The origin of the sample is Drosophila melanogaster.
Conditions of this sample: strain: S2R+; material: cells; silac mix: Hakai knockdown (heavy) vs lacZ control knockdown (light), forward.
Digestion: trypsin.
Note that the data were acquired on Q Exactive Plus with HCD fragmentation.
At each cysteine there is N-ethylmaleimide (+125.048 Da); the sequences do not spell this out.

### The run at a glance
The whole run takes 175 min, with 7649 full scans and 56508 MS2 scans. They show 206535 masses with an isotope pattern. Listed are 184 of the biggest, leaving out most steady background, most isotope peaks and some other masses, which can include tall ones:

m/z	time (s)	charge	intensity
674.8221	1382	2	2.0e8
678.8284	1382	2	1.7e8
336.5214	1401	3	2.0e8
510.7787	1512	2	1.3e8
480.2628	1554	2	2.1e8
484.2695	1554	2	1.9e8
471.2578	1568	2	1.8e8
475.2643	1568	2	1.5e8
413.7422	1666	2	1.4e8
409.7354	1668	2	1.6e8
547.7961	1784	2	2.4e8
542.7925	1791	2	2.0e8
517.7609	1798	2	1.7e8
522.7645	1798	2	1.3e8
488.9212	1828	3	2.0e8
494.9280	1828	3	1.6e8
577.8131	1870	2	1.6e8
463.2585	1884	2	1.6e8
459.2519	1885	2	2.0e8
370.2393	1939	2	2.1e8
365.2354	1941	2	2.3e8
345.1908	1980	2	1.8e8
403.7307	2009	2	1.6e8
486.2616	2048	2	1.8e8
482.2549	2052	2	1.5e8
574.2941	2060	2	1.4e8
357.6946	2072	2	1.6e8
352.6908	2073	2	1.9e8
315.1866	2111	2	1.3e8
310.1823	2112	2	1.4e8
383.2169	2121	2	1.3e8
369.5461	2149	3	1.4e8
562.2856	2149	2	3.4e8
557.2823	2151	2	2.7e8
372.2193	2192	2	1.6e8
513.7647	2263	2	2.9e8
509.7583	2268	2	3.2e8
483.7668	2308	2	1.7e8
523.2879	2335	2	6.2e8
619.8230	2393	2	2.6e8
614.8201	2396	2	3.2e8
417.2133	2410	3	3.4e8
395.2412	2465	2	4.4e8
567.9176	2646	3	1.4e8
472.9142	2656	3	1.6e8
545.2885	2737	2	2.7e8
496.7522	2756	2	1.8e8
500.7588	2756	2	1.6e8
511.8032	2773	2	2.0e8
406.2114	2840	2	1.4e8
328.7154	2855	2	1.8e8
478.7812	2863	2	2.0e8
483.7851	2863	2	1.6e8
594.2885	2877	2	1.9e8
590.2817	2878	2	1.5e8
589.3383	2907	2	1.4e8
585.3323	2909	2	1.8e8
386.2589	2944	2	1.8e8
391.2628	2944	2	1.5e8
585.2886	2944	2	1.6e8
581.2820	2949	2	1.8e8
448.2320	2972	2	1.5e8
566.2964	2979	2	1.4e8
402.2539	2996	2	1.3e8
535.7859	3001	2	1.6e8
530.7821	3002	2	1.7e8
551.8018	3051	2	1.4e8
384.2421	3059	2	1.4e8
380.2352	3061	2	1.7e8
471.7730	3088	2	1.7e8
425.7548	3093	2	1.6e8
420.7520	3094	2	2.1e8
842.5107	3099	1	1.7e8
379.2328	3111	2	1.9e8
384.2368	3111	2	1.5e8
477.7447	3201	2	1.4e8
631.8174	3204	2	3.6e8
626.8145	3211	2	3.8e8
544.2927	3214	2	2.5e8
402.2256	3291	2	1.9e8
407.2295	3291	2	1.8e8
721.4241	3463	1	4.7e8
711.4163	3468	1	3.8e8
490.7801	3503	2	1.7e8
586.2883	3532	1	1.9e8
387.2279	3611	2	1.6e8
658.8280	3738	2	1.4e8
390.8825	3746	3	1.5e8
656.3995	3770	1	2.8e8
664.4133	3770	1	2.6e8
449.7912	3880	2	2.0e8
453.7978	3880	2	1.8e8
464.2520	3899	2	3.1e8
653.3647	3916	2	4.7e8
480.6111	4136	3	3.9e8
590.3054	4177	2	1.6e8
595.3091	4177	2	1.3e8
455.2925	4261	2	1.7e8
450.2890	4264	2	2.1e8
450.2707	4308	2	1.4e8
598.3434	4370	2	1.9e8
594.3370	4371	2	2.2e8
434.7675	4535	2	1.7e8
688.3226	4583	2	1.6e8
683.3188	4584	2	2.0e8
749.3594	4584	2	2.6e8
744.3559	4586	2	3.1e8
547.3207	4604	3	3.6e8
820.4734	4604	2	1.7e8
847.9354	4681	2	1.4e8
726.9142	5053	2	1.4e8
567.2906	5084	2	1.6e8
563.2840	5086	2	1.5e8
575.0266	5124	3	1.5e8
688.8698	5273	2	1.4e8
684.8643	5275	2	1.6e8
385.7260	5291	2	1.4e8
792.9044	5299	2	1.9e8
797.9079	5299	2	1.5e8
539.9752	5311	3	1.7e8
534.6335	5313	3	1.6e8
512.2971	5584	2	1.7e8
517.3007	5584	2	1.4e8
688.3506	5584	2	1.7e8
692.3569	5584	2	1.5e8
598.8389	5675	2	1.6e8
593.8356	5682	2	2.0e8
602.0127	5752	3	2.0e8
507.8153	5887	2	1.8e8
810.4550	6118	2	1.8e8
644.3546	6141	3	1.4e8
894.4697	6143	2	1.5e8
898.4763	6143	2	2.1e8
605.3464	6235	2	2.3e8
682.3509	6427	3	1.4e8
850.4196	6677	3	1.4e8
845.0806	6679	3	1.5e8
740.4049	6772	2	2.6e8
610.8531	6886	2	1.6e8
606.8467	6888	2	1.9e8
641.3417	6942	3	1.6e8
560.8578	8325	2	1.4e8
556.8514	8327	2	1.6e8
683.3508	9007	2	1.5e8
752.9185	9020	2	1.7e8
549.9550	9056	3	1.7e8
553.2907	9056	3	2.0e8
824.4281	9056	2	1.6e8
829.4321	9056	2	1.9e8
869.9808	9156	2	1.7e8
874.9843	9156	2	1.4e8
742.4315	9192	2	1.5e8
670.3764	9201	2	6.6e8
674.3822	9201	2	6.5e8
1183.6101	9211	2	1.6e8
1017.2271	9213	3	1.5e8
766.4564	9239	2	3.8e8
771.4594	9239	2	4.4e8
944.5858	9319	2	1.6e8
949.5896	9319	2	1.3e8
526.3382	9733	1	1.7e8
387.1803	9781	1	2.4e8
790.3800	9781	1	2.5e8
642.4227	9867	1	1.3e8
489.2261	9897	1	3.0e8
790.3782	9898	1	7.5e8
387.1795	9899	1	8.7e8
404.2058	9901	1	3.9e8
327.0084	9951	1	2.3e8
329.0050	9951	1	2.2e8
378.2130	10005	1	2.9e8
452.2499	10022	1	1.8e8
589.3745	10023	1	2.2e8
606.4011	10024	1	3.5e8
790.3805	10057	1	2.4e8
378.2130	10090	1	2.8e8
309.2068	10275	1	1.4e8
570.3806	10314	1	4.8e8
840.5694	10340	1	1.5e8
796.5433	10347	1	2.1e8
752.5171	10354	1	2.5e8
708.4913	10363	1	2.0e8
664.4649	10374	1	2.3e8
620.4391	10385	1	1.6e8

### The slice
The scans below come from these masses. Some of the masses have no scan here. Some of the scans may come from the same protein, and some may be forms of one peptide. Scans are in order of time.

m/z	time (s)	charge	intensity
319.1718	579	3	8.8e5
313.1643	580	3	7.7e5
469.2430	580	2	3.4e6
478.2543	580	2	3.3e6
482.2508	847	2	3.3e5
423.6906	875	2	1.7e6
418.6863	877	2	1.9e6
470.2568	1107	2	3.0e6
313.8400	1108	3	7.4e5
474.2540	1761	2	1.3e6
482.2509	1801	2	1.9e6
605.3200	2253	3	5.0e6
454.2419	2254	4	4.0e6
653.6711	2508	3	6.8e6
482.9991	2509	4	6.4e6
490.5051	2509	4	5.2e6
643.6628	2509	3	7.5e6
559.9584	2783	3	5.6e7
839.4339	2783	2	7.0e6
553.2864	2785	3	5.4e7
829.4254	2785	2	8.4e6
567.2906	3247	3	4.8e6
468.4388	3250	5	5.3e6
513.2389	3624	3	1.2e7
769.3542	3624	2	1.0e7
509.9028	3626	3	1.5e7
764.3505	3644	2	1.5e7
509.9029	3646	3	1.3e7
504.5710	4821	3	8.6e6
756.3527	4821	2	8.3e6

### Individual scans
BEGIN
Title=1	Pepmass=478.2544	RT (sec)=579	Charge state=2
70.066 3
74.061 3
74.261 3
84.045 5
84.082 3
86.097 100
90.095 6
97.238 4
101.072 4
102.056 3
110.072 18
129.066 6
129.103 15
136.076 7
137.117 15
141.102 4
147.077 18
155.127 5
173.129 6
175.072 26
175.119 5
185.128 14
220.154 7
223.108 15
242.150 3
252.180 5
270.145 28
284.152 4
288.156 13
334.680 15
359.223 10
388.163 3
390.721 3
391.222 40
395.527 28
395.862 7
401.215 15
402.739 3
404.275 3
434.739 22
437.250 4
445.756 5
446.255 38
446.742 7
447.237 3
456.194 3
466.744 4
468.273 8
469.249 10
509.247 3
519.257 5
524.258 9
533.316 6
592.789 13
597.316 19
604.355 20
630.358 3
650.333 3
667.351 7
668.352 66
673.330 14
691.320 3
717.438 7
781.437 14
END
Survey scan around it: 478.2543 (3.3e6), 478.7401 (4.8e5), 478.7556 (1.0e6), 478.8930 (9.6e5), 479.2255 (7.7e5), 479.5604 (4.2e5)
Sequences that fit:
- SSIAEM[Oxidation]K[Label:13C(6)15N(2)]R[Label:13C(6)15N(4)], 99%
Fragment matches: y1 at 185.128, y3 at 468.273, y4 at 597.316, y5 at 668.352, y5 2+ at 334.680, y6 at 781.437, y6 2+ at 391.222, y7 2+ at 434.739, b2 at 175.072, b3 at 288.156, y3-CH4SO at 404.275, y4-CH4SO at 533.316, y5-CH4SO at 604.355, y6-CH4SO at 717.438, y6-CH4SO 2+ at 359.223, y7-CH4SO 2+ at 402.739, b3-H2O at 270.145, a2 at 147.077, prec-CH4SO 2+ at 446.255, prec-H2O 2+ at 469.249, int. M[Oxidation]K[Label:13C(6)15N(2)] at 284.152, imm E-H2O at 84.045, imm L/I at 86.097, imm E at 102.056

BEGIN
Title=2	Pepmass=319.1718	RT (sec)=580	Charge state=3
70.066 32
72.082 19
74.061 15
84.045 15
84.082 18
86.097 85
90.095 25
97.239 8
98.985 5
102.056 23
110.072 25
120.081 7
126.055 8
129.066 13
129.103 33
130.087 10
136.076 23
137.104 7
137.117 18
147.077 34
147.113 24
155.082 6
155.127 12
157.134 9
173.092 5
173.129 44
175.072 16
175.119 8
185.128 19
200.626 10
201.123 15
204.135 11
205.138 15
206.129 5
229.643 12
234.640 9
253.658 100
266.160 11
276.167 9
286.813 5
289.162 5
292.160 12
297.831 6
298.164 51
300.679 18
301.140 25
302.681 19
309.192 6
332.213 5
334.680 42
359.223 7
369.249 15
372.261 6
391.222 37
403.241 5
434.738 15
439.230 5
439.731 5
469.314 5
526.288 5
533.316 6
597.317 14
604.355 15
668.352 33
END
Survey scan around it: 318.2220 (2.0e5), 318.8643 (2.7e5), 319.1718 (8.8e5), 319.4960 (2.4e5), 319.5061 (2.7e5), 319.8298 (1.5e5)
The same neutral mass as scan 1, at another charge and at about the same time. Recurring here: that scan's b2, y1, y4, y5, y5 2+, y6 2+ and y7 2+.
Sequences that fit:
- SSIAEM[Oxidation]K[Label:13C(6)15N(2)]R[Label:13C(6)15N(4)], 99%
Fragment matches: y1 at 185.128, y3 2+ at 234.640, y4 at 597.317, y5 at 668.352, y5 2+ at 334.680, y6 2+ at 391.222, y7 2+ at 434.738, b2 at 175.072, y4-CH4SO at 533.316, y5-CH4SO at 604.355, y5-CH4SO 2+ at 302.681, y6-CH4SO 2+ at 359.223, a2 at 147.077, imm E-H2O at 84.045, imm L/I at 86.097, imm E at 102.056

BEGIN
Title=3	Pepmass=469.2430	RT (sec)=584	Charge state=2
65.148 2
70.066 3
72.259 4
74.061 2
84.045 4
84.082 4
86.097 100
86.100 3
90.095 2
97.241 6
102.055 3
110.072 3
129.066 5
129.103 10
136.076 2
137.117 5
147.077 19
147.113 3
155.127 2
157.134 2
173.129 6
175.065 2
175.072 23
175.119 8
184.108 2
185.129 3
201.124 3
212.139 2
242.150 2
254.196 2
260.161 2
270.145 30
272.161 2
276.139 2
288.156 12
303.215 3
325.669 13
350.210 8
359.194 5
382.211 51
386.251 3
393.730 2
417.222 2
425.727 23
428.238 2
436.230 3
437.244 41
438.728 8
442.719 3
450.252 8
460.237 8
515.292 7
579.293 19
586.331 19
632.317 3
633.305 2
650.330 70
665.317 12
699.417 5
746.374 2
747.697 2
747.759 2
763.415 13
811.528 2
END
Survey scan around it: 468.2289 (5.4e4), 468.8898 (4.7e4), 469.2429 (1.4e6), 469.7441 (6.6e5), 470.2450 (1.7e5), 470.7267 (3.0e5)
Against scan 2, this peptide measures about 18.02 Da lighter. Shared peaks include scan 2's b2. Moved by the same mass, divided by the ion's charge: scan 2's y4 to 579.293, y5 to 650.330, y5 2+ to 325.669, y6 2+ to 382.211, y7 2+ to 425.727.
Sequences that fit:
- SSIAEM[Oxidation]KR, 99%
Fragment matches: y1 at 175.119, y2 at 303.215, y3 at 450.252, y4 at 579.293, y5 at 650.330, y5 2+ at 325.669, y6 at 763.415, y6 2+ at 382.211, y7 2+ at 425.727, b2 at 175.072, b3 at 288.156, b4 at 359.194, y3-CH4SO at 386.251, y4-CH4SO at 515.292, y5-CH4SO at 586.331, y5-H2O at 632.317, y5-NH3 at 633.305, y6-CH4SO at 699.417, y6-CH4SO 2+ at 350.210, y7-CH4SO 2+ at 393.730, b3-H2O at 270.145, a2 at 147.077, a3 at 260.161, prec-CH4SO 2+ at 437.244, prec-H2O 2+ at 460.237, int. IA-CO at 157.134, int. SI-CO at 173.129, int. IA at 185.129, int. SI at 201.124, int. SIA at 272.161, int. M[Oxidation]K at 276.139, imm E-H2O at 84.045, imm K-NH3 at 84.082, imm L/I at 86.097, imm E at 102.055

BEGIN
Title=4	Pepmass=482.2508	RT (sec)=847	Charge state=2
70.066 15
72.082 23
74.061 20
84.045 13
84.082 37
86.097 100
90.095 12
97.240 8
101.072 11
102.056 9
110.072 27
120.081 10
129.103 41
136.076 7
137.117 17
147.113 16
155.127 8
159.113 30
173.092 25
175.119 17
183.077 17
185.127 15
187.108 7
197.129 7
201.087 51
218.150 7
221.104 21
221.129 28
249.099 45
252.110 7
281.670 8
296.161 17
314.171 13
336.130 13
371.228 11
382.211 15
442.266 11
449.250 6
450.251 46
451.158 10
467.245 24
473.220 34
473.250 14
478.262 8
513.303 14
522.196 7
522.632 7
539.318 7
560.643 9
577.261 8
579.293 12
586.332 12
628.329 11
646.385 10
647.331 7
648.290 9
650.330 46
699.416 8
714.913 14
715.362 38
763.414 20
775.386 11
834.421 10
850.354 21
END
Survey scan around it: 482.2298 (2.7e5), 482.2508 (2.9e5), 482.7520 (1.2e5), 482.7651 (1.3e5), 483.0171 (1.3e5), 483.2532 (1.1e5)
Against scan 3, this peptide measures about 26.02 Da heavier. Shared peaks include scan 3's y1, y3, y4, y5, y6 and y6 2+. Moved by the same mass: scan 3's b2 to 201.087, b3 to 314.171.
Sequences that fit:
- [Delta:H(2)C(2)]-SSIAEM[Oxidation]KR, 85%
- none of these, 15%
Fragment matches: y1 at 175.119, y3 at 450.251, y4 at 579.293, y5 at 650.330, y6 at 763.414, y6 2+ at 382.211, b2 at 201.087, b3 at 314.171, y5-CH4SO at 586.332, y6-CH4SO at 699.416, b2-H2O at 183.077, b3-H2O at 296.161, a2 at 173.092, prec-H2O 2+ at 473.250, imm E-H2O at 84.045, imm K-NH3 at 84.082, imm L/I at 86.097, imm E at 102.056

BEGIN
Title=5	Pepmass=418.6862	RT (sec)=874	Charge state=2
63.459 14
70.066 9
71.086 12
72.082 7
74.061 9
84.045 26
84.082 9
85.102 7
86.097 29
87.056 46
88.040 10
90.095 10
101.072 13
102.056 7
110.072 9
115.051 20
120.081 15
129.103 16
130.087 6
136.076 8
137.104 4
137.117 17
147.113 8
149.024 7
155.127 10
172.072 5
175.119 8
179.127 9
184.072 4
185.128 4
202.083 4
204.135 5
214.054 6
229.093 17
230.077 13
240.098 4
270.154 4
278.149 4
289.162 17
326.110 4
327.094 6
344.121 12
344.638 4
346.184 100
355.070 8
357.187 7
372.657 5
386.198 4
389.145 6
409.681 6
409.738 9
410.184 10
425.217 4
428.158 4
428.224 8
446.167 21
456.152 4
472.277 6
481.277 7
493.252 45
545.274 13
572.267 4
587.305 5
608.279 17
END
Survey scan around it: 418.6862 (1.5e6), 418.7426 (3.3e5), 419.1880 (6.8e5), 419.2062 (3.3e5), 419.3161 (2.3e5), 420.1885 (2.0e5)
Sequences that fit:
- GGNDFGGGR, 99%
Fragment matches: y1 at 175.119, y3 at 289.162, y4 at 346.184, y5 at 493.252, y6 at 608.279, b2 at 115.051, b3 at 229.093, b4 at 344.121, b4-H2O at 326.110, b4-NH3 at 327.094, a2 at 87.056, prec-H2O 2+ at 409.681, int. GN at 172.072, int. ND-CO at 202.083, int. ND at 230.077, imm D at 88.040, imm F at 120.081

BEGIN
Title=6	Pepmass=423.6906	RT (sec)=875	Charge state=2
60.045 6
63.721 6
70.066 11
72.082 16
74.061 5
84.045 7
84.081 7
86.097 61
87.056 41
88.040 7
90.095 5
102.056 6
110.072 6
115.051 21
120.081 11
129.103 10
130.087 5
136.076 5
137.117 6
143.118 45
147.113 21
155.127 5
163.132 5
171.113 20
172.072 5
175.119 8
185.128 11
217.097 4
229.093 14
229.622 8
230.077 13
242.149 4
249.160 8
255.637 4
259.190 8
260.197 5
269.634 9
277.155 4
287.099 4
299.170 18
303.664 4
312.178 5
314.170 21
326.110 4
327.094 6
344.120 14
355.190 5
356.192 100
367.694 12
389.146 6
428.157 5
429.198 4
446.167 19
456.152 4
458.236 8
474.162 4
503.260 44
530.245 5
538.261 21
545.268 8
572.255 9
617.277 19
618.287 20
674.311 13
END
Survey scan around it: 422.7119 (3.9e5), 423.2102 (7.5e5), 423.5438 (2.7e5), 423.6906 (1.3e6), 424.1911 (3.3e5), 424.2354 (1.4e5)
Compared with scan 5, the neutral mass is about 10.01 Da heavier. Recurring here: scan 5's b2, b3 and b4. Moved by the same mass: scan 5's y1 to 185.128, y3 to 299.170, y4 to 356.192, y5 to 503.260, y6 to 618.287.
Sequences that fit:
- GGNDFGGGR[Label:13C(6)15N(4)], 99%
Fragment matches: y1 at 185.128, y2 at 242.149, y3 at 299.170, y4 at 356.192, y5 at 503.260, y6 at 618.287, b2 at 115.051, b3 at 229.093, b4 at 344.120, b4-H2O at 326.110, b4-NH3 at 327.094, b5-NH3 at 474.162, a2 at 87.056, int. GGG at 172.072, int. GND at 287.099, imm D at 88.040, imm F at 120.081

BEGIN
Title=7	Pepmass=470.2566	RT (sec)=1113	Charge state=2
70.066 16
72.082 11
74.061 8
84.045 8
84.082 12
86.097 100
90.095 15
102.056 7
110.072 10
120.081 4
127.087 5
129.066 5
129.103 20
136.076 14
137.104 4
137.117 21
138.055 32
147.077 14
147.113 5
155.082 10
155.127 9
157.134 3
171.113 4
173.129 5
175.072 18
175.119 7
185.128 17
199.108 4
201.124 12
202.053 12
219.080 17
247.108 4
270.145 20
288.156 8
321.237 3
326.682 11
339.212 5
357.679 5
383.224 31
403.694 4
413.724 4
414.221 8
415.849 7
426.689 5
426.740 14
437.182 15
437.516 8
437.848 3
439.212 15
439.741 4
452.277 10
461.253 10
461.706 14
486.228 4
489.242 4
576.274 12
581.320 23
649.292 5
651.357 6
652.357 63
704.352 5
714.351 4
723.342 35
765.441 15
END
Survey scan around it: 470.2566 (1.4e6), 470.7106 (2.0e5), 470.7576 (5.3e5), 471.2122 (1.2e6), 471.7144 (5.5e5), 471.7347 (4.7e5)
Against scan 2, the neutral mass is about 15.99 Da lighter. Recurring here: that scan's b2 and y1. Shifted by that mass, divided by the ion's charge: scan 2's y4 to 581.320, y5 to 652.357, y5 2+ to 326.682, y6 2+ to 383.224, y7 2+ to 426.740.
Sequences that fit:
- SSIAEMK[Label:13C(6)15N(2)]R[Label:13C(6)15N(4)], 99%
Fragment matches: y1 at 185.128, y2 at 321.237, y3 at 452.277, y4 at 581.320, y5 at 652.357, y5 2+ at 326.682, y6 at 765.441, y6 2+ at 383.224, y7 2+ at 426.740, b2 at 175.072, b3 at 288.156, b3-H2O at 270.145, a2 at 147.077, prec-H2O 2+ at 461.253, int. SI-CO at 173.129, int. SI at 201.124, imm E-H2O at 84.045, imm L/I at 86.097, imm E at 102.056

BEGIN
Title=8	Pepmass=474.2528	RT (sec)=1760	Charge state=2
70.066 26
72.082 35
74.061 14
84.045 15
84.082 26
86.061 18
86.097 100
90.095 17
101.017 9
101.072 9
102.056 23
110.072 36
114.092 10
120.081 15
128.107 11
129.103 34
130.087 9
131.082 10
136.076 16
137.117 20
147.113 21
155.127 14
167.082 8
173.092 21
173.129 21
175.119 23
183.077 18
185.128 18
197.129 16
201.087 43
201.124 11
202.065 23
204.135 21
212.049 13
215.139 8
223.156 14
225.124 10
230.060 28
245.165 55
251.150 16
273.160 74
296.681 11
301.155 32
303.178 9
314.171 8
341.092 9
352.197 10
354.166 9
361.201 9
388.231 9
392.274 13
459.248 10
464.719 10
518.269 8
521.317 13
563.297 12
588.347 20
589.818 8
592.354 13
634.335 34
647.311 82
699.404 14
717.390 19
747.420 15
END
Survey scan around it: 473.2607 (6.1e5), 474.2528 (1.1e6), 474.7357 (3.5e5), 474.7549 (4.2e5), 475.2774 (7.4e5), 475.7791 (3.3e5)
Sequences that fit:
- [Delta:H(2)C(2)]-SSIAEMKR, 40%
- none of these, 60%
Fragment matches: y1 at 175.119, y4 at 563.297, y5 at 634.335, y6 at 747.420, b2 at 201.087, b3 at 314.171, b2-H2O at 183.077, a1 at 86.061, a2 at 173.092, imm E-H2O at 84.045, imm K-NH3 at 84.082, imm L/I at 86.097, imm E at 102.056

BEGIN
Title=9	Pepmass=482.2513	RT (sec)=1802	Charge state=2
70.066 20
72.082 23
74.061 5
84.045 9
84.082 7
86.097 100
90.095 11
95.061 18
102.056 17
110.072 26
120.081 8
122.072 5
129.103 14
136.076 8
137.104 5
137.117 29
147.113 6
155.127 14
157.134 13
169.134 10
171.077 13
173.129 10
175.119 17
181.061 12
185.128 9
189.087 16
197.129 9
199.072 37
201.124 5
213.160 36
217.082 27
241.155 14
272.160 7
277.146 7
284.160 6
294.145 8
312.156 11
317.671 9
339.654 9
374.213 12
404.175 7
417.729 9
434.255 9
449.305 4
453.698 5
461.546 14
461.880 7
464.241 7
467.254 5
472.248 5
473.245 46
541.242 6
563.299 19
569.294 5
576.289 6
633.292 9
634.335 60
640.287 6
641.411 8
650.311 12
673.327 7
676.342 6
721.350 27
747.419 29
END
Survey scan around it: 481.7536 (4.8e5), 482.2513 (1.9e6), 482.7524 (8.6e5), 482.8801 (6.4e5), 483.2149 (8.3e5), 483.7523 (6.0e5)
Sequences that fit:
- [Acetyl]-SSIAEMKR, 85%
- none of these, 15%
Fragment matches: y1 at 175.119, y3 at 434.255, y4 at 563.299, y5 at 634.335, y5 2+ at 317.671, y6 at 747.419, y6 2+ at 374.213, y7 2+ at 417.729, b2 at 217.082, b2-H2O at 199.072, b3-H2O at 312.156, a1 at 102.056, a2 at 189.087, prec-H2O 2+ at 473.245, int. IA-CO at 157.134, int. SI-CO at 173.129, int. IA at 185.128, int. SI at 201.124, int. SIA at 272.160, imm E-H2O at 84.045, imm K-NH3 at 84.082, imm L/I at 86.097

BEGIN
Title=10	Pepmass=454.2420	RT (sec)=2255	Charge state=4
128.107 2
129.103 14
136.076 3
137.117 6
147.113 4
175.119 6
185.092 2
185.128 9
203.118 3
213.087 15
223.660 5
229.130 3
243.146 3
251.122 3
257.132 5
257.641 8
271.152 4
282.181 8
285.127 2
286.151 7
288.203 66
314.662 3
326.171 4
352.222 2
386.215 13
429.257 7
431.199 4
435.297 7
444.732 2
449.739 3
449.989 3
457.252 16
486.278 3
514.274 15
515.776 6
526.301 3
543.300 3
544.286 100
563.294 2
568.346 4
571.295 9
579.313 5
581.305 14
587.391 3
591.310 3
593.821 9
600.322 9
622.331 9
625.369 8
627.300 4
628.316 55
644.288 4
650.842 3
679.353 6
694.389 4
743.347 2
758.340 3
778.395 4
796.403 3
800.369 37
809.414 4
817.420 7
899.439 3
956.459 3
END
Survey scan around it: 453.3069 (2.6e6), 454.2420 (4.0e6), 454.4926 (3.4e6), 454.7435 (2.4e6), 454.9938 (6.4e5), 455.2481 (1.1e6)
Sequences that fit:
- RATGAGGGVGGRPGPYDIR, 99%
Fragment matches: y1 at 175.119, y2 at 288.203, y7 at 817.420, y9 2+ at 515.776, y10 2+ at 544.286, y11 2+ at 593.821, y12 2+ at 622.331, y13 2+ at 650.842, y14 2+ at 679.353, b4 at 386.215, b5 at 457.252, b5 2+ at 229.130, b6 at 514.274, b6 2+ at 257.641, b7 at 571.295, b7 2+ at 286.151, b8 at 628.316, b8 2+ at 314.662, a5 at 429.257, a6 at 486.278, a7 at 543.300, a8 at 600.322, prec-H2O 4+ at 449.739, prec-NH3 4+ at 449.989, int. GGR at 271.152, imm Y at 136.076

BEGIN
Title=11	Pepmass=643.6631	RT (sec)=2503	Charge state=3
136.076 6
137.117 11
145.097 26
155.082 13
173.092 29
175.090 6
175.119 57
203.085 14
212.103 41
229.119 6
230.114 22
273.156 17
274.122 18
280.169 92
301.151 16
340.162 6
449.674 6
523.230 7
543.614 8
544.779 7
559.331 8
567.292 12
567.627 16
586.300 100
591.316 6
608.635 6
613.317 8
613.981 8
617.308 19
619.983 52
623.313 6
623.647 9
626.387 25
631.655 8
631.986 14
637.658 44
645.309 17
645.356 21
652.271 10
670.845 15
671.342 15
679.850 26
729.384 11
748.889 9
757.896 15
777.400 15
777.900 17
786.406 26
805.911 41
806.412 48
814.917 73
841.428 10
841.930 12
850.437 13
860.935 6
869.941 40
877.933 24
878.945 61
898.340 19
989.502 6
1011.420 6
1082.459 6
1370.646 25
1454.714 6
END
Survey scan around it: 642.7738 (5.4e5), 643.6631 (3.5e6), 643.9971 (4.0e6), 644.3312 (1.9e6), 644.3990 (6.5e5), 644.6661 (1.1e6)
Sequences that fit:
- ATGAGGGVGGRPGPYDIRDR, 99%
Fragment matches: y1 at 175.119, y4 at 559.331, y4 2+ at 280.169, y9 2+ at 544.779, y12 2+ at 679.850, y13 2+ at 729.384, y14 2+ at 757.896, y15 2+ at 786.406, y16 2+ at 814.917, y17 2+ at 850.437, y17 3+ at 567.292, y18 2+ at 878.945, y18 3+ at 586.300, y19 3+ at 619.983, b2 at 173.092, b3 at 230.114, b4 at 301.151, b11 at 841.428, b16 at 1370.646, b19 2+ at 877.933, y12-H2O 2+ at 670.845, y12-NH3 2+ at 671.342, y14-H2O 2+ at 748.889, y15-H2O 2+ at 777.400, y15-NH3 2+ at 777.900, y16-H2O 2+ at 805.911, y16-NH3 2+ at 806.412, y17-NH3 2+ at 841.930, y18-H2O 2+ at 869.941, b2-H2O at 155.082, b3-H2O at 212.103, b5-H2O at 340.162, a2 at 145.097, a4 at 273.156, prec-H2O 3+ at 637.658, int. DI at 229.119, imm Y at 136.076, y17 3+ isotope at 567.627

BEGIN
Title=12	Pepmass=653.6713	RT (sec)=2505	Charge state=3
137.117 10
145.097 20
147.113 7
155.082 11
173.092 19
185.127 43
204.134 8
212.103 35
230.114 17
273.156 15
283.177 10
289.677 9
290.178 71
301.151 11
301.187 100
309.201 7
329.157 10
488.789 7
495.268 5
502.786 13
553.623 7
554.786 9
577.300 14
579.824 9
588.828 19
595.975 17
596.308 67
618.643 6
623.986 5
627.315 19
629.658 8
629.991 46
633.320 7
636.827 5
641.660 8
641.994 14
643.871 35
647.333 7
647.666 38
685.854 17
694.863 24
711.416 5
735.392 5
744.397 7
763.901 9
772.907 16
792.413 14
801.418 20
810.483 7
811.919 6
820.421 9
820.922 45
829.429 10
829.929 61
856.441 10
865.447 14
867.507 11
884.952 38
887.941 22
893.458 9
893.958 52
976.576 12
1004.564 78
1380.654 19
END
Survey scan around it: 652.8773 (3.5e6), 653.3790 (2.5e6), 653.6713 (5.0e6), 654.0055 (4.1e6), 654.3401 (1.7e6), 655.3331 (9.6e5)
Relative to scan 11, this peptide measures about 30.02 Da heavier. Recurring here: scan 11's b2, b3 and b4. Shifted by that mass, divided by the ion's charge: scan 11's y12 2+ to 694.863, y13 2+ to 744.397, y14 2+ to 772.907, y15 2+ to 801.418, y16 2+ to 829.929.
Sequences that fit:
- ATGAGGGVGGR[Label:13C(6)15N(4)]PGPYDIR[Label:13C(6)15N(4)]DR[Label:13C(6)15N(4)], 99%
Fragment matches: y1 at 185.127, y4 2+ at 290.178, y9 2+ at 554.786, y12 2+ at 694.863, y13 2+ at 744.397, y14 2+ at 772.907, y15 2+ at 801.418, y16 2+ at 829.929, y17 2+ at 865.447, y17 3+ at 577.300, y18 2+ at 893.958, y18 3+ at 596.308, y19 3+ at 629.991, b2 at 173.092, b3 at 230.114, b4 at 301.151, b15 2+ at 633.320, b16 at 1380.654, b19 2+ at 887.941, y12-H2O 2+ at 685.854, y13-H2O 2+ at 735.392, y14-H2O 2+ at 763.901, y15-H2O 2+ at 792.413, y16-H2O 2+ at 820.922, y17-H2O 2+ at 856.441, y18-H2O 2+ at 884.952, b2-H2O at 155.082, b3-H2O at 212.103, a2 at 145.097, a4 at 273.156, prec-H2O 3+ at 647.666

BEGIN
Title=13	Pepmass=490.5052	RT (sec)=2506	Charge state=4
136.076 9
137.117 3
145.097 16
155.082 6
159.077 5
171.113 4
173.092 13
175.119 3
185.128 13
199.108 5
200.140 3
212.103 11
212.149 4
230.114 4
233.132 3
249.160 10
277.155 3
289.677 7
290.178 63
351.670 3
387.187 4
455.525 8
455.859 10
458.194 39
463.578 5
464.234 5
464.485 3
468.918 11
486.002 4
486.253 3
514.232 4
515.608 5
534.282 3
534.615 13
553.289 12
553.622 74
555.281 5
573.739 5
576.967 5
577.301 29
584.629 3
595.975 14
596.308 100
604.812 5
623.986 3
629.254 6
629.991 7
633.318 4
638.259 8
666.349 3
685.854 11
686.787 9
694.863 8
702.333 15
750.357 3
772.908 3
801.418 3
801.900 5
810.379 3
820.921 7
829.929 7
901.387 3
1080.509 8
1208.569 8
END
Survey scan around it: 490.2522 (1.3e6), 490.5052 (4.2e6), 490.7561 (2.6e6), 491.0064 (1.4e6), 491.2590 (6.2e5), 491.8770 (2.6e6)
Same neutral mass as scan 12, in a different charge state and at about the same time. Shared peaks include scan 12's y4 2+, y12 2+, y14 2+, y15 2+, y16 2+, y17 3+, y18 3+ and y19 3+.
Sequences that fit:
- ATGAGGGVGGR[Label:13C(6)15N(4)]PGPYDIR[Label:13C(6)15N(4)]DR[Label:13C(6)15N(4)], 99%
Fragment matches: y1 at 185.128, y4 2+ at 290.178, y11 2+ at 666.349, y12 2+ at 694.863, y12 3+ at 463.578, y14 2+ at 772.908, y14 3+ at 515.608, y15 2+ at 801.418, y15 3+ at 534.615, y16 2+ at 829.929, y16 3+ at 553.622, y17 3+ at 577.301, y18 3+ at 596.308, y19 3+ at 629.991, b2 at 173.092, b3 at 230.114, b15 2+ at 633.318, y12-H2O 2+ at 685.854, y16-H2O 2+ at 820.921, b2-H2O at 155.082, b3-H2O at 212.103, a2 at 145.097, prec-H2O 4+ at 486.002, prec-NH3 4+ at 486.253, int. TG at 159.077, imm Y at 136.076

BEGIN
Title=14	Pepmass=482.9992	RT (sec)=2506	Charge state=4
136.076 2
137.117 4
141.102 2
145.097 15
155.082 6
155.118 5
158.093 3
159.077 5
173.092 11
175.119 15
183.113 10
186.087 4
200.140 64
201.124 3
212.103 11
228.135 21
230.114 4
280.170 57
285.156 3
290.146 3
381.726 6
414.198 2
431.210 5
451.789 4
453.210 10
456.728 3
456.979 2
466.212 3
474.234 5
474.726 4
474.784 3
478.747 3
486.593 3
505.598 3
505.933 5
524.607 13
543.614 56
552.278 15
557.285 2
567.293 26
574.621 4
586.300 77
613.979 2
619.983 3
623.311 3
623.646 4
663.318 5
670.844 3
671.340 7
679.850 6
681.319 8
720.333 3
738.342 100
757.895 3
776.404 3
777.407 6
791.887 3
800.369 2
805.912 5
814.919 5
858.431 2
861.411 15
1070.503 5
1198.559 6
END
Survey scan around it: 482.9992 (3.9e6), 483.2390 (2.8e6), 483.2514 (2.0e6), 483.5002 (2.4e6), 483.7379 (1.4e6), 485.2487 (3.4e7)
The same neutral mass as scan 11, at another charge and at about the same time. Recurring here: that scan's y1, y4 2+, y12 2+, y14 2+, y16 2+, y17 3+, y18 3+ and y19 3+.
Sequences that fit:
- ATGAGGGVGGRPGPYDIRDR, 99%
Fragment matches: y1 at 175.119, y2 at 290.146, y4 2+ at 280.170, y12 2+ at 679.850, y13 3+ at 486.593, y14 2+ at 757.895, y14 3+ at 505.598, y15 3+ at 524.607, y16 2+ at 814.919, y16 3+ at 543.614, y17 3+ at 567.293, y18 3+ at 586.300, y19 3+ at 619.983, b2 at 173.092, b3 at 230.114, y1-NH3 at 158.093, y12-H2O 2+ at 670.844, y12-NH3 2+ at 671.340, y15-H2O 2+ at 777.407, y16-H2O 2+ at 805.912, b2-H2O at 155.082, b3-H2O at 212.103, a2 at 145.097, prec-NH3 4+ at 478.747, int. TG at 159.077, int. GAG at 186.087, imm Y at 136.076

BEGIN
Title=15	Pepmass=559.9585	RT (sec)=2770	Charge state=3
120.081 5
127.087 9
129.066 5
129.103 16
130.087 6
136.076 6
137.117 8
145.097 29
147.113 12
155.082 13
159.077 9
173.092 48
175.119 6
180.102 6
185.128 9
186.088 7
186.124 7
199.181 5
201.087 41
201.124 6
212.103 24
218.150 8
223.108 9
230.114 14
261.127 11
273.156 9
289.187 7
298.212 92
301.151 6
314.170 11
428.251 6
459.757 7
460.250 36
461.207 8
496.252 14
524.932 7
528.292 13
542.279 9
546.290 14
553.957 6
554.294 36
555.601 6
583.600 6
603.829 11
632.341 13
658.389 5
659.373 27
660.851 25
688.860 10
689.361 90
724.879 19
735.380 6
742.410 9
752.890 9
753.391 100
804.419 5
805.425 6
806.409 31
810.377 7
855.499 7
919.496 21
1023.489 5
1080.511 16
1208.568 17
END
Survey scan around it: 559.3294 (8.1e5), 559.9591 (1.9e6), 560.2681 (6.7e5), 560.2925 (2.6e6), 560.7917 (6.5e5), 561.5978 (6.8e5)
Relative to scan 13, the neutral mass is about 281.14 Da lighter. The peaks in common include that scan's b2, b3 and y1. Shifted by that mass, divided by the ion's charge: scan 13's y12 2+ to 554.294 (y10 2+ here), y14 2+ to 632.341 (y12 2+ here), y15 2+ to 660.851 (y13 2+ here), y16 2+ to 689.361 (y14 2+ here).
Sequences that fit:
- ATGAGGGVGGR[Label:13C(6)15N(4)]PGPYDIR[Label:13C(6)15N(4)], 99%
Fragment matches: y1 at 185.128, y2 at 298.212, y10 2+ at 554.294, y11 2+ at 603.829, y12 2+ at 632.341, y13 2+ at 660.851, y14 2+ at 689.361, y15 2+ at 724.879, y16 2+ at 753.391, b2 at 173.092, b3 at 230.114, b4 at 301.151, b2-H2O at 155.082, b3-H2O at 212.103, a2 at 145.097, a4 at 273.156, prec-H2O 3+ at 553.957, int. GA at 129.066, int. TG at 159.077, int. GAG at 186.088, imm Y at 136.076

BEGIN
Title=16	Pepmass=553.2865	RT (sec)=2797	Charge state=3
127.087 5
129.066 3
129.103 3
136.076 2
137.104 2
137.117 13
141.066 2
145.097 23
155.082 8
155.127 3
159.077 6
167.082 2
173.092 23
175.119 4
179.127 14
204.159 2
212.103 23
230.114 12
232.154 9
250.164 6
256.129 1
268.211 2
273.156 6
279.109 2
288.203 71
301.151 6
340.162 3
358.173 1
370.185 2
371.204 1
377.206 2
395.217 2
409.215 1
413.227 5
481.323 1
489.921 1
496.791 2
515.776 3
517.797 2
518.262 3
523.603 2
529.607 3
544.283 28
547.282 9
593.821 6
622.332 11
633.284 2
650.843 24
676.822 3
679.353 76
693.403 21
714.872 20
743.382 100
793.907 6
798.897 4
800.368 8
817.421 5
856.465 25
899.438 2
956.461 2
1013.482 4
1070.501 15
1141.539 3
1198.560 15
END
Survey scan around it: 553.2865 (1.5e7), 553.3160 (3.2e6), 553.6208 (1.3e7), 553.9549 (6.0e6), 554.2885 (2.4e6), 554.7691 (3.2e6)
Relative to scan 15, the neutral mass is about 20.02 Da lighter. Shared peaks include scan 15's b2, b3 and b4. Shifted by that mass, divided by the ion's charge: that scan's y10 2+ to 544.283, y11 2+ to 593.821, y12 2+ to 622.332, y13 2+ to 650.843, y14 2+ to 679.353.
Sequences that fit:
- ATGAGGGVGGRPGPYDIR, 99%
Fragment matches: y1 at 175.119, y2 at 288.203, y7 at 817.421, y7 2+ at 409.215, y9 2+ at 515.776, y10 2+ at 544.283, y11 2+ at 593.821, y12 2+ at 622.332, y13 2+ at 650.843, y14 2+ at 679.353, y15 2+ at 714.872, y16 2+ at 743.382, y17 2+ at 793.907, y17 3+ at 529.607, b2 at 173.092, b3 at 230.114, b4 at 301.151, b5 at 358.173, b2-H2O at 155.082, b3-H2O at 212.103, b5-H2O at 340.162, b16-H2O 2+ at 676.822, a2 at 145.097, a4 at 273.156, prec-H2O 3+ at 547.282, int. GA at 129.066, int. TG-H2O at 141.066, int. TG at 159.077, imm Y at 136.076

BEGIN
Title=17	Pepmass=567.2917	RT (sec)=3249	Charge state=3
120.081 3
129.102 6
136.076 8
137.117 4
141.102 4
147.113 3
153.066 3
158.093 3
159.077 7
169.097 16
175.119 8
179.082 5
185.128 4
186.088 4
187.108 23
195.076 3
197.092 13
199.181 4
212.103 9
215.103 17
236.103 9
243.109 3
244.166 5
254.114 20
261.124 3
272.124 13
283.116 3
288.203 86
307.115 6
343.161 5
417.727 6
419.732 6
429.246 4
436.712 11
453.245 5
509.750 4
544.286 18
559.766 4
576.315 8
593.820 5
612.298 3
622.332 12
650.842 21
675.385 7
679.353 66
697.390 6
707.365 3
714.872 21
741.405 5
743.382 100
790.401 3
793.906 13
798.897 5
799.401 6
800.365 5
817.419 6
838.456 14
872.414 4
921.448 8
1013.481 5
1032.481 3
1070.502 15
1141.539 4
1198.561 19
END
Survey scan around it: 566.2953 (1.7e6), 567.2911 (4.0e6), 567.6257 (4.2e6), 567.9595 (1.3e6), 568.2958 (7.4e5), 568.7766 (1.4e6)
Relative to scan 16, this peptide measures about 42.02 Da heavier. Shared peaks include scan 16's y10 2+, y11 2+, y12 2+, y13 2+, y14 2+, y15 2+, y16 2+ and y17 2+. Shifted by that mass: that scan's b2 to 215.103, b3 to 272.124, b4 to 343.161.
Sequences that fit:
- [Acetyl]-ATGAGGGVGGRPGPYDIR, 85%
- none of these, 15%
Fragment matches: y1 at 175.119, y2 at 288.203, y7 at 817.419, y10 2+ at 544.286, y11 2+ at 593.820, y12 2+ at 622.332, y13 2+ at 650.842, y14 2+ at 679.353, y15 2+ at 714.872, y16 2+ at 743.382, y17 2+ at 793.906, b2 at 215.103, b3 at 272.124, b4 at 343.161, y1-NH3 at 158.093, b2-H2O at 197.092, b3-H2O at 254.114, a2 at 187.108, int. TG at 159.077, int. GAG at 186.088, int. GAGG at 243.109, int. PY at 261.124, imm Y at 136.076

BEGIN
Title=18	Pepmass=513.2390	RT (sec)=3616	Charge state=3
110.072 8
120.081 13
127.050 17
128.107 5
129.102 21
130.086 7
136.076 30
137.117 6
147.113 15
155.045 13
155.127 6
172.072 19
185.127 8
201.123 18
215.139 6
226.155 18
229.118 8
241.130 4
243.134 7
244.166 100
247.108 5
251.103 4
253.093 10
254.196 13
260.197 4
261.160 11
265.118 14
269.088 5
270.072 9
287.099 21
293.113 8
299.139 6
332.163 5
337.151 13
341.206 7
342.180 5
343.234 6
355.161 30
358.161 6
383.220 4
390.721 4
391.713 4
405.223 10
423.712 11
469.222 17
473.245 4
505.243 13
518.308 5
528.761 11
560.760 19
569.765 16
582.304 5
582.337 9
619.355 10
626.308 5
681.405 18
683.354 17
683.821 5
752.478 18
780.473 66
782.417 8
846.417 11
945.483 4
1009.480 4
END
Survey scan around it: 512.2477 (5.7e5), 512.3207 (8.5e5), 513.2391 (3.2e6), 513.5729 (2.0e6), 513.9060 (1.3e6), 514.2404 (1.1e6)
Sequences that fit:
- GNDIEYYTIHM[Oxidation]R[Label:13C(6)15N(4)], 99%
Fragment matches: y1 at 185.127, y2 at 332.163, y3 at 469.222, y4 at 582.304, y5 at 683.354, y5 2+ at 342.180, y6 at 846.417, y6 2+ at 423.712, y7 at 1009.480, y7 2+ at 505.243, y8 2+ at 569.765, y9 2+ at 626.308, y10 2+ at 683.821, b2 at 172.072, b3 at 287.099, y3-CH4SO at 405.223, y4-CH4SO at 518.308, y5-CH4SO at 619.355, y6-CH4SO at 782.417, y6-CH4SO 2+ at 391.713, y7-CH4SO at 945.483, y7-CH4SO 2+ at 473.245, y8-H2O 2+ at 560.760, b2-NH3 at 155.045, b3-H2O at 269.088, b3-NH3 at 270.072, int. DIE at 358.161, imm H at 110.072, imm Y at 136.076

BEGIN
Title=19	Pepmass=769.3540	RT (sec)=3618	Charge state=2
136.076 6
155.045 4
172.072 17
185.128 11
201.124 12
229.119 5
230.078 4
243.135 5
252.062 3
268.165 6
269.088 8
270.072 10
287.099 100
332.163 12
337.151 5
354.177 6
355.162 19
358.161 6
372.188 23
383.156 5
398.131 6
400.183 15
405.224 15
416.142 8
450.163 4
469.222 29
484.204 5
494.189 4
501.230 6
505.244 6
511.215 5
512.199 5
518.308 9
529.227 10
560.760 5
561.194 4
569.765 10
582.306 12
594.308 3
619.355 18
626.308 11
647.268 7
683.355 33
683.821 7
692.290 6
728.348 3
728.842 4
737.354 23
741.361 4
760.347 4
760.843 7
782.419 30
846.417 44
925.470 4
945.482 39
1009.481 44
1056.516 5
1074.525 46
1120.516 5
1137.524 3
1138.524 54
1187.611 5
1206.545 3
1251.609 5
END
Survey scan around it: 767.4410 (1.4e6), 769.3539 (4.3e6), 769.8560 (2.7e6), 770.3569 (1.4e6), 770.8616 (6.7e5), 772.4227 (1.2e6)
The same neutral mass as scan 18, in a different charge state and at about the same time. Recurring here: that scan's y4, y5, y6, y7, y7 2+, y8 2+, y9 2+ and y10 2+.
Sequences that fit:
- GNDIEYYTIHM[Oxidation]R[Label:13C(6)15N(4)], 99%
Fragment matches: y1 at 185.128, y2 at 332.163, y3 at 469.222, y4 at 582.306, y5 at 683.355, y6 at 846.417, y7 at 1009.481, y7 2+ at 505.244, y8 at 1138.524, y8 2+ at 569.765, y9 at 1251.609, y9 2+ at 626.308, y10 2+ at 683.821, b2 at 172.072, b3 at 287.099, b4 at 400.183, b5 at 529.227, b6 at 692.290, b10 at 1206.545, y2-CH4SO at 268.165, y3-CH4SO at 405.224, y4-CH4SO at 518.308, y5-CH4SO at 619.355, y6-CH4SO at 782.419, y7-CH4SO at 945.482, y8-CH4SO at 1074.525, y8-H2O at 1120.516, y8-H2O 2+ at 560.760, y9-CH4SO at 1187.611, y9-CH4SO 2+ at 594.308, b2-NH3 at 155.045, b3-H2O at 269.088, b3-NH3 at 270.072, b4-NH3 at 383.156, b5-H2O at 511.215, b5-NH3 at 512.199, a4 at 372.188, a5 at 501.230, prec-CH4SO 2+ at 737.354, prec-H2O 2+ at 760.347, prec-NH3 2+ at 760.843, int. DI-CO at 201.124, int. DI at 229.119, int. ND at 230.078, int. IE at 243.135, int. DIE at 358.161, imm Y at 136.076

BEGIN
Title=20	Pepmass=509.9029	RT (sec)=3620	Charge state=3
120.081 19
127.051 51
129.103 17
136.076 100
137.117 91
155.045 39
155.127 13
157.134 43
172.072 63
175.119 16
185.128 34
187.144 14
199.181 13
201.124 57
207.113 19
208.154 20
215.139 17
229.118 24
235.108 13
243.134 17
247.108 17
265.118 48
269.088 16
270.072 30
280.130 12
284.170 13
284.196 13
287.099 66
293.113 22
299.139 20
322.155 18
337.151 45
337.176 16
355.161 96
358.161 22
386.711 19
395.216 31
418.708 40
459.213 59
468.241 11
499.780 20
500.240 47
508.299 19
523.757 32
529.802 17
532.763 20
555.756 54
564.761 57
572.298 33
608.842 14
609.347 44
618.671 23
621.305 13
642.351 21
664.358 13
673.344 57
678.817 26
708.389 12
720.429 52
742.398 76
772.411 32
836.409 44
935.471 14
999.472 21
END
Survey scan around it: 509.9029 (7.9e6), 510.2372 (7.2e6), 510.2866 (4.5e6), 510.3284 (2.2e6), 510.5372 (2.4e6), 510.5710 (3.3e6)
Against scan 19, the neutral mass is about 10.01 Da lighter. Shared peaks include scan 19's b2 and b3. Shifted by that mass: that scan's y1 to 175.119, y2 to 322.155, y3 to 459.213, y4 to 572.298, y5 to 673.344.
Sequences that fit:
- GNDIEYYTIHM[Oxidation]R, 99%
Fragment matches: y1 at 175.119, y2 at 322.155, y3 at 459.213, y4 at 572.298, y5 at 673.344, y5 2+ at 337.176, y6 at 836.409, y6 2+ at 418.708, y7 at 999.472, y7 2+ at 500.240, y8 2+ at 564.761, y9 2+ at 621.305, y10 2+ at 678.817, b2 at 172.072, b3 at 287.099, y3-CH4SO at 395.216, y4-CH4SO at 508.299, y5-CH4SO at 609.347, y6-CH4SO at 772.411, y6-CH4SO 2+ at 386.711, y7-CH4SO at 935.471, y7-CH4SO 2+ at 468.241, y8-CH4SO 2+ at 532.763, y8-H2O 2+ at 555.756, b2-NH3 at 155.045, b3-H2O at 269.088, b3-NH3 at 270.072, int. DIE at 358.161, imm Y at 136.076

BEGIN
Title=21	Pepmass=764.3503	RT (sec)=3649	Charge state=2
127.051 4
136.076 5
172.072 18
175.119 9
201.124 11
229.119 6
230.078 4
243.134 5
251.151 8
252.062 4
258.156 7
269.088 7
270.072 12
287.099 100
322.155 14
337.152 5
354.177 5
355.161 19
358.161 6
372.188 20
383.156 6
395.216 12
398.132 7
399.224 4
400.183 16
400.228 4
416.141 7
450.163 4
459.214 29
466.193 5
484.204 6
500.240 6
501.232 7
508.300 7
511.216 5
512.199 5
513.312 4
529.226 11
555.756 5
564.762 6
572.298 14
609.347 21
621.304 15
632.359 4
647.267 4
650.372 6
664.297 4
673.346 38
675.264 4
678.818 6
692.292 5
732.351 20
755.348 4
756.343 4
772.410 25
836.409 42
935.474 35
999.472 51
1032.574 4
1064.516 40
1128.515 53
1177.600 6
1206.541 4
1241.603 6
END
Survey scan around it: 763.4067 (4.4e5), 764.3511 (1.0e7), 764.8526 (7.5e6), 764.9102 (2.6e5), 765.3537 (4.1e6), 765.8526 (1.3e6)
Same neutral mass as scan 20, in a different charge state and at about the same time. Shared peaks include scan 20's y4, y5, y6, y7, y7 2+, y8 2+, y9 2+ and y10 2+.
Sequences that fit:
- GNDIEYYTIHM[Oxidation]R, 99%
Fragment matches: y1 at 175.119, y2 at 322.155, y3 at 459.214, y4 at 572.298, y5 at 673.346, y6 at 836.409, y7 at 999.472, y7 2+ at 500.240, y8 at 1128.515, y8 2+ at 564.762, y9 at 1241.603, y9 2+ at 621.304, y10 2+ at 678.818, b2 at 172.072, b3 at 287.099, b4 at 400.183, b5 at 529.226, b6 at 692.292, b10 at 1206.541, y2-CH4SO at 258.156, y3-CH4SO at 395.216, y4-CH4SO at 508.300, y5-CH4SO at 609.347, y6-CH4SO at 772.410, y7-CH4SO at 935.474, y8-CH4SO at 1064.516, y8-H2O 2+ at 555.756, y9-CH4SO at 1177.600, b3-H2O at 269.088, b3-NH3 at 270.072, b4-NH3 at 383.156, b5-H2O at 511.216, b5-NH3 at 512.199, b6-NH3 at 675.264, a4 at 372.188, a5 at 501.232, a6 at 664.297, prec-CH4SO 2+ at 732.351, prec-H2O 2+ at 755.348, int. DI-CO at 201.124, int. DI at 229.119, int. ND at 230.078, int. IE at 243.134, int. IH at 251.151, int. DIE at 358.161, imm Y at 136.076

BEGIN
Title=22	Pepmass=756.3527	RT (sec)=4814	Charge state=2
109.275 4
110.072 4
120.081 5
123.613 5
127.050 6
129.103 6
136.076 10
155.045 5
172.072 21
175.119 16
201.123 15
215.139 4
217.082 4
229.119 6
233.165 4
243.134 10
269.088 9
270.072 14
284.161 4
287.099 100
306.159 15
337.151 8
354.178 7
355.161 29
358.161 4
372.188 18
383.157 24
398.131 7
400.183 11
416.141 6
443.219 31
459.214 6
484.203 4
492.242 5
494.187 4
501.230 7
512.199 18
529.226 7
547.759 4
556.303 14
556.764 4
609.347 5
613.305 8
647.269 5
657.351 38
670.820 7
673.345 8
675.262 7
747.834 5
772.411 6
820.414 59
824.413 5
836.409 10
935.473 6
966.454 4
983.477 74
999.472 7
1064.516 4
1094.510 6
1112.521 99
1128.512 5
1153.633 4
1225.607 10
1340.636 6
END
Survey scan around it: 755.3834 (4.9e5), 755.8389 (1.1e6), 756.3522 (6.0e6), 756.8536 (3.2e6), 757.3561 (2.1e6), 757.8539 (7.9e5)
Compared with scan 21, the neutral mass is about 16.00 Da lighter. Recurring here: that scan's b2, b3, b4, b5 and y1. Moved by the same mass: that scan's y2 to 306.159, y3 to 443.219, y4 to 556.303, y5 to 657.351, y6 to 820.414.
Sequences that fit:
- GNDIEYYTIHMR, 99%
Fragment matches: y1 at 175.119, y2 at 306.159, y3 at 443.219, y4 at 556.303, y5 at 657.351, y6 at 820.414, y7 at 983.477, y7 2+ at 492.242, y8 at 1112.521, y8 2+ at 556.764, y9 at 1225.607, y9 2+ at 613.305, y10 at 1340.636, y10 2+ at 670.820, b2 at 172.072, b3 at 287.099, b4 at 400.183, b5 at 529.226, y7-NH3 at 966.454, y8-H2O at 1094.510, y8-H2O 2+ at 547.759, b2-NH3 at 155.045, b3-H2O at 269.088, b3-NH3 at 270.072, b4-NH3 at 383.157, b5-NH3 at 512.199, b6-NH3 at 675.262, a4 at 372.188, a5 at 501.230, prec-NH3 2+ at 747.834, int. DI-CO at 201.123, int. TI at 215.139, int. DI at 229.119, int. IE at 243.134, int. DIE at 358.161, imm H at 110.072, imm Y at 136.076

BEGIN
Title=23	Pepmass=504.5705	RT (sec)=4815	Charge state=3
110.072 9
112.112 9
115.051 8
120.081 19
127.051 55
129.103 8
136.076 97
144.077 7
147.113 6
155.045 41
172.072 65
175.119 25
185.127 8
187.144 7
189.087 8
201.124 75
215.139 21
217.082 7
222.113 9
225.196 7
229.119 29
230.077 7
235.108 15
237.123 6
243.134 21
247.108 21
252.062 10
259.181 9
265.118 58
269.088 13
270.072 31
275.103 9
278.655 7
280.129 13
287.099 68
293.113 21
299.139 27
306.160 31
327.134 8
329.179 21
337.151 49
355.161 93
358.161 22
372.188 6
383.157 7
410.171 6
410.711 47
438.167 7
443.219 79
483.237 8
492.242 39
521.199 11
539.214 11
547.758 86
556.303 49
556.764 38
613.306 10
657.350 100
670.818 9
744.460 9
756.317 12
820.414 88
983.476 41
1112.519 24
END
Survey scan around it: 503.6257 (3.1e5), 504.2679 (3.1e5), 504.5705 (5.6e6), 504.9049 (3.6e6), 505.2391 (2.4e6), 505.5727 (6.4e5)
The same neutral mass as scan 22, at another charge and at about the same time. The peaks in common include scan 22's y5, y6, y7, y7 2+, y8, y8 2+, y9 2+ and y10 2+.
Sequences that fit:
- GNDIEYYTIHMR, 99%
Fragment matches: y1 at 175.119, y2 at 306.160, y3 at 443.219, y3 2+ at 222.113, y4 at 556.303, y4 2+ at 278.655, y5 at 657.350, y5 2+ at 329.179, y6 at 820.414, y6 2+ at 410.711, y7 at 983.476, y7 2+ at 492.242, y8 at 1112.519, y8 2+ at 556.764, y9 2+ at 613.306, y10 2+ at 670.818, b2 at 172.072, b3 at 287.099, y7-H2O 2+ at 483.237, y8-H2O 2+ at 547.758, b2-NH3 at 155.045, b3-H2O at 269.088, b3-NH3 at 270.072, b4-NH3 at 383.157, a2 at 144.077, int. TI-CO at 187.144, int. DI-CO at 201.124, int. TI at 215.139, int. DI at 229.119, int. ND at 230.077, int. YT-CO at 237.123, int. IE at 243.134, int. YT-H2O at 247.108, int. YT at 265.118, int. EY-H2O at 275.103, int. EY at 293.113, int. YY-CO at 299.139, int. YY at 327.134, int. DIE at 358.161, imm H at 110.072, imm Y at 136.076

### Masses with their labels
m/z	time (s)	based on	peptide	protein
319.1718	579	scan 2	SSIAEM[Oxidation]K[Label:13C(6)15N(2)]R[Label:13C(6)15N(4)]	glo
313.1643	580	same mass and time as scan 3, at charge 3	SSIAEM[Oxidation]KR	glo
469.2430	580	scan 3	SSIAEM[Oxidation]KR	glo
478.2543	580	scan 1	SSIAEM[Oxidation]K[Label:13C(6)15N(2)]R[Label:13C(6)15N(4)]	glo
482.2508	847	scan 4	[Delta:H(2)C(2)]-SSIAEM[Oxidation]KR	glo
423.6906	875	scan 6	GGNDFGGGR[Label:13C(6)15N(4)]	glo
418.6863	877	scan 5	GGNDFGGGR	glo
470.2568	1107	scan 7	SSIAEMK[Label:13C(6)15N(2)]R[Label:13C(6)15N(4)]	glo
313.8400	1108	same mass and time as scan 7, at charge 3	SSIAEMK[Label:13C(6)15N(2)]R[Label:13C(6)15N(4)]	glo
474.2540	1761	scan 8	[Delta:H(2)C(2)]-SSIAEMKR (only a guess)	glo, if the peptide is right
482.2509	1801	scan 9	[Acetyl]-SSIAEMKR	glo
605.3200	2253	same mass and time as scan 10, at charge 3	RATGAGGGVGGRPGPYDIR	glo
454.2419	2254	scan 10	RATGAGGGVGGRPGPYDIR	glo
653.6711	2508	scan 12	ATGAGGGVGGR[Label:13C(6)15N(4)]PGPYDIR[Label:13C(6)15N(4)]DR[Label:13C(6)15N(4)]	glo
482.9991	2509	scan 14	ATGAGGGVGGRPGPYDIRDR	glo
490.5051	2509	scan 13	ATGAGGGVGGR[Label:13C(6)15N(4)]PGPYDIR[Label:13C(6)15N(4)]DR[Label:13C(6)15N(4)]	glo
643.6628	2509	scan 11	ATGAGGGVGGRPGPYDIRDR	glo
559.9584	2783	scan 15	ATGAGGGVGGR[Label:13C(6)15N(4)]PGPYDIR[Label:13C(6)15N(4)]	glo
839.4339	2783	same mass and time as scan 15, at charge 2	ATGAGGGVGGR[Label:13C(6)15N(4)]PGPYDIR[Label:13C(6)15N(4)]	glo
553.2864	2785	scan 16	ATGAGGGVGGRPGPYDIR	glo
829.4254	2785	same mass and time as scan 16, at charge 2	ATGAGGGVGGRPGPYDIR	glo
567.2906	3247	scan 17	[Acetyl]-ATGAGGGVGGRPGPYDIR	glo
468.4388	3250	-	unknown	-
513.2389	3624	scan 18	GNDIEYYTIHM[Oxidation]R[Label:13C(6)15N(4)]	glo
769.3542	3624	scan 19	GNDIEYYTIHM[Oxidation]R[Label:13C(6)15N(4)]	glo
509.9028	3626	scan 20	GNDIEYYTIHM[Oxidation]R	glo
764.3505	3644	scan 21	GNDIEYYTIHM[Oxidation]R	glo
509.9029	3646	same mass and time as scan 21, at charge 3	GNDIEYYTIHM[Oxidation]R	glo
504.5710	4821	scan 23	GNDIEYYTIHMR	glo
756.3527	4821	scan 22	GNDIEYYTIHMR	glo

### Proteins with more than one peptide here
- Scans 1, 2, 3, 4, 5, 6, 7, 9, 10, 11, 12, 13, 14, 15, 16, 17, 18, 19, 20, 21, 22 and 23: 6 peptides of Glorund, isoform D (glo, A0ACD4DAT6). These scans cover residues 223-250, 255-263 and 475-486 of its 586 residues. Scan 8 may belong here too.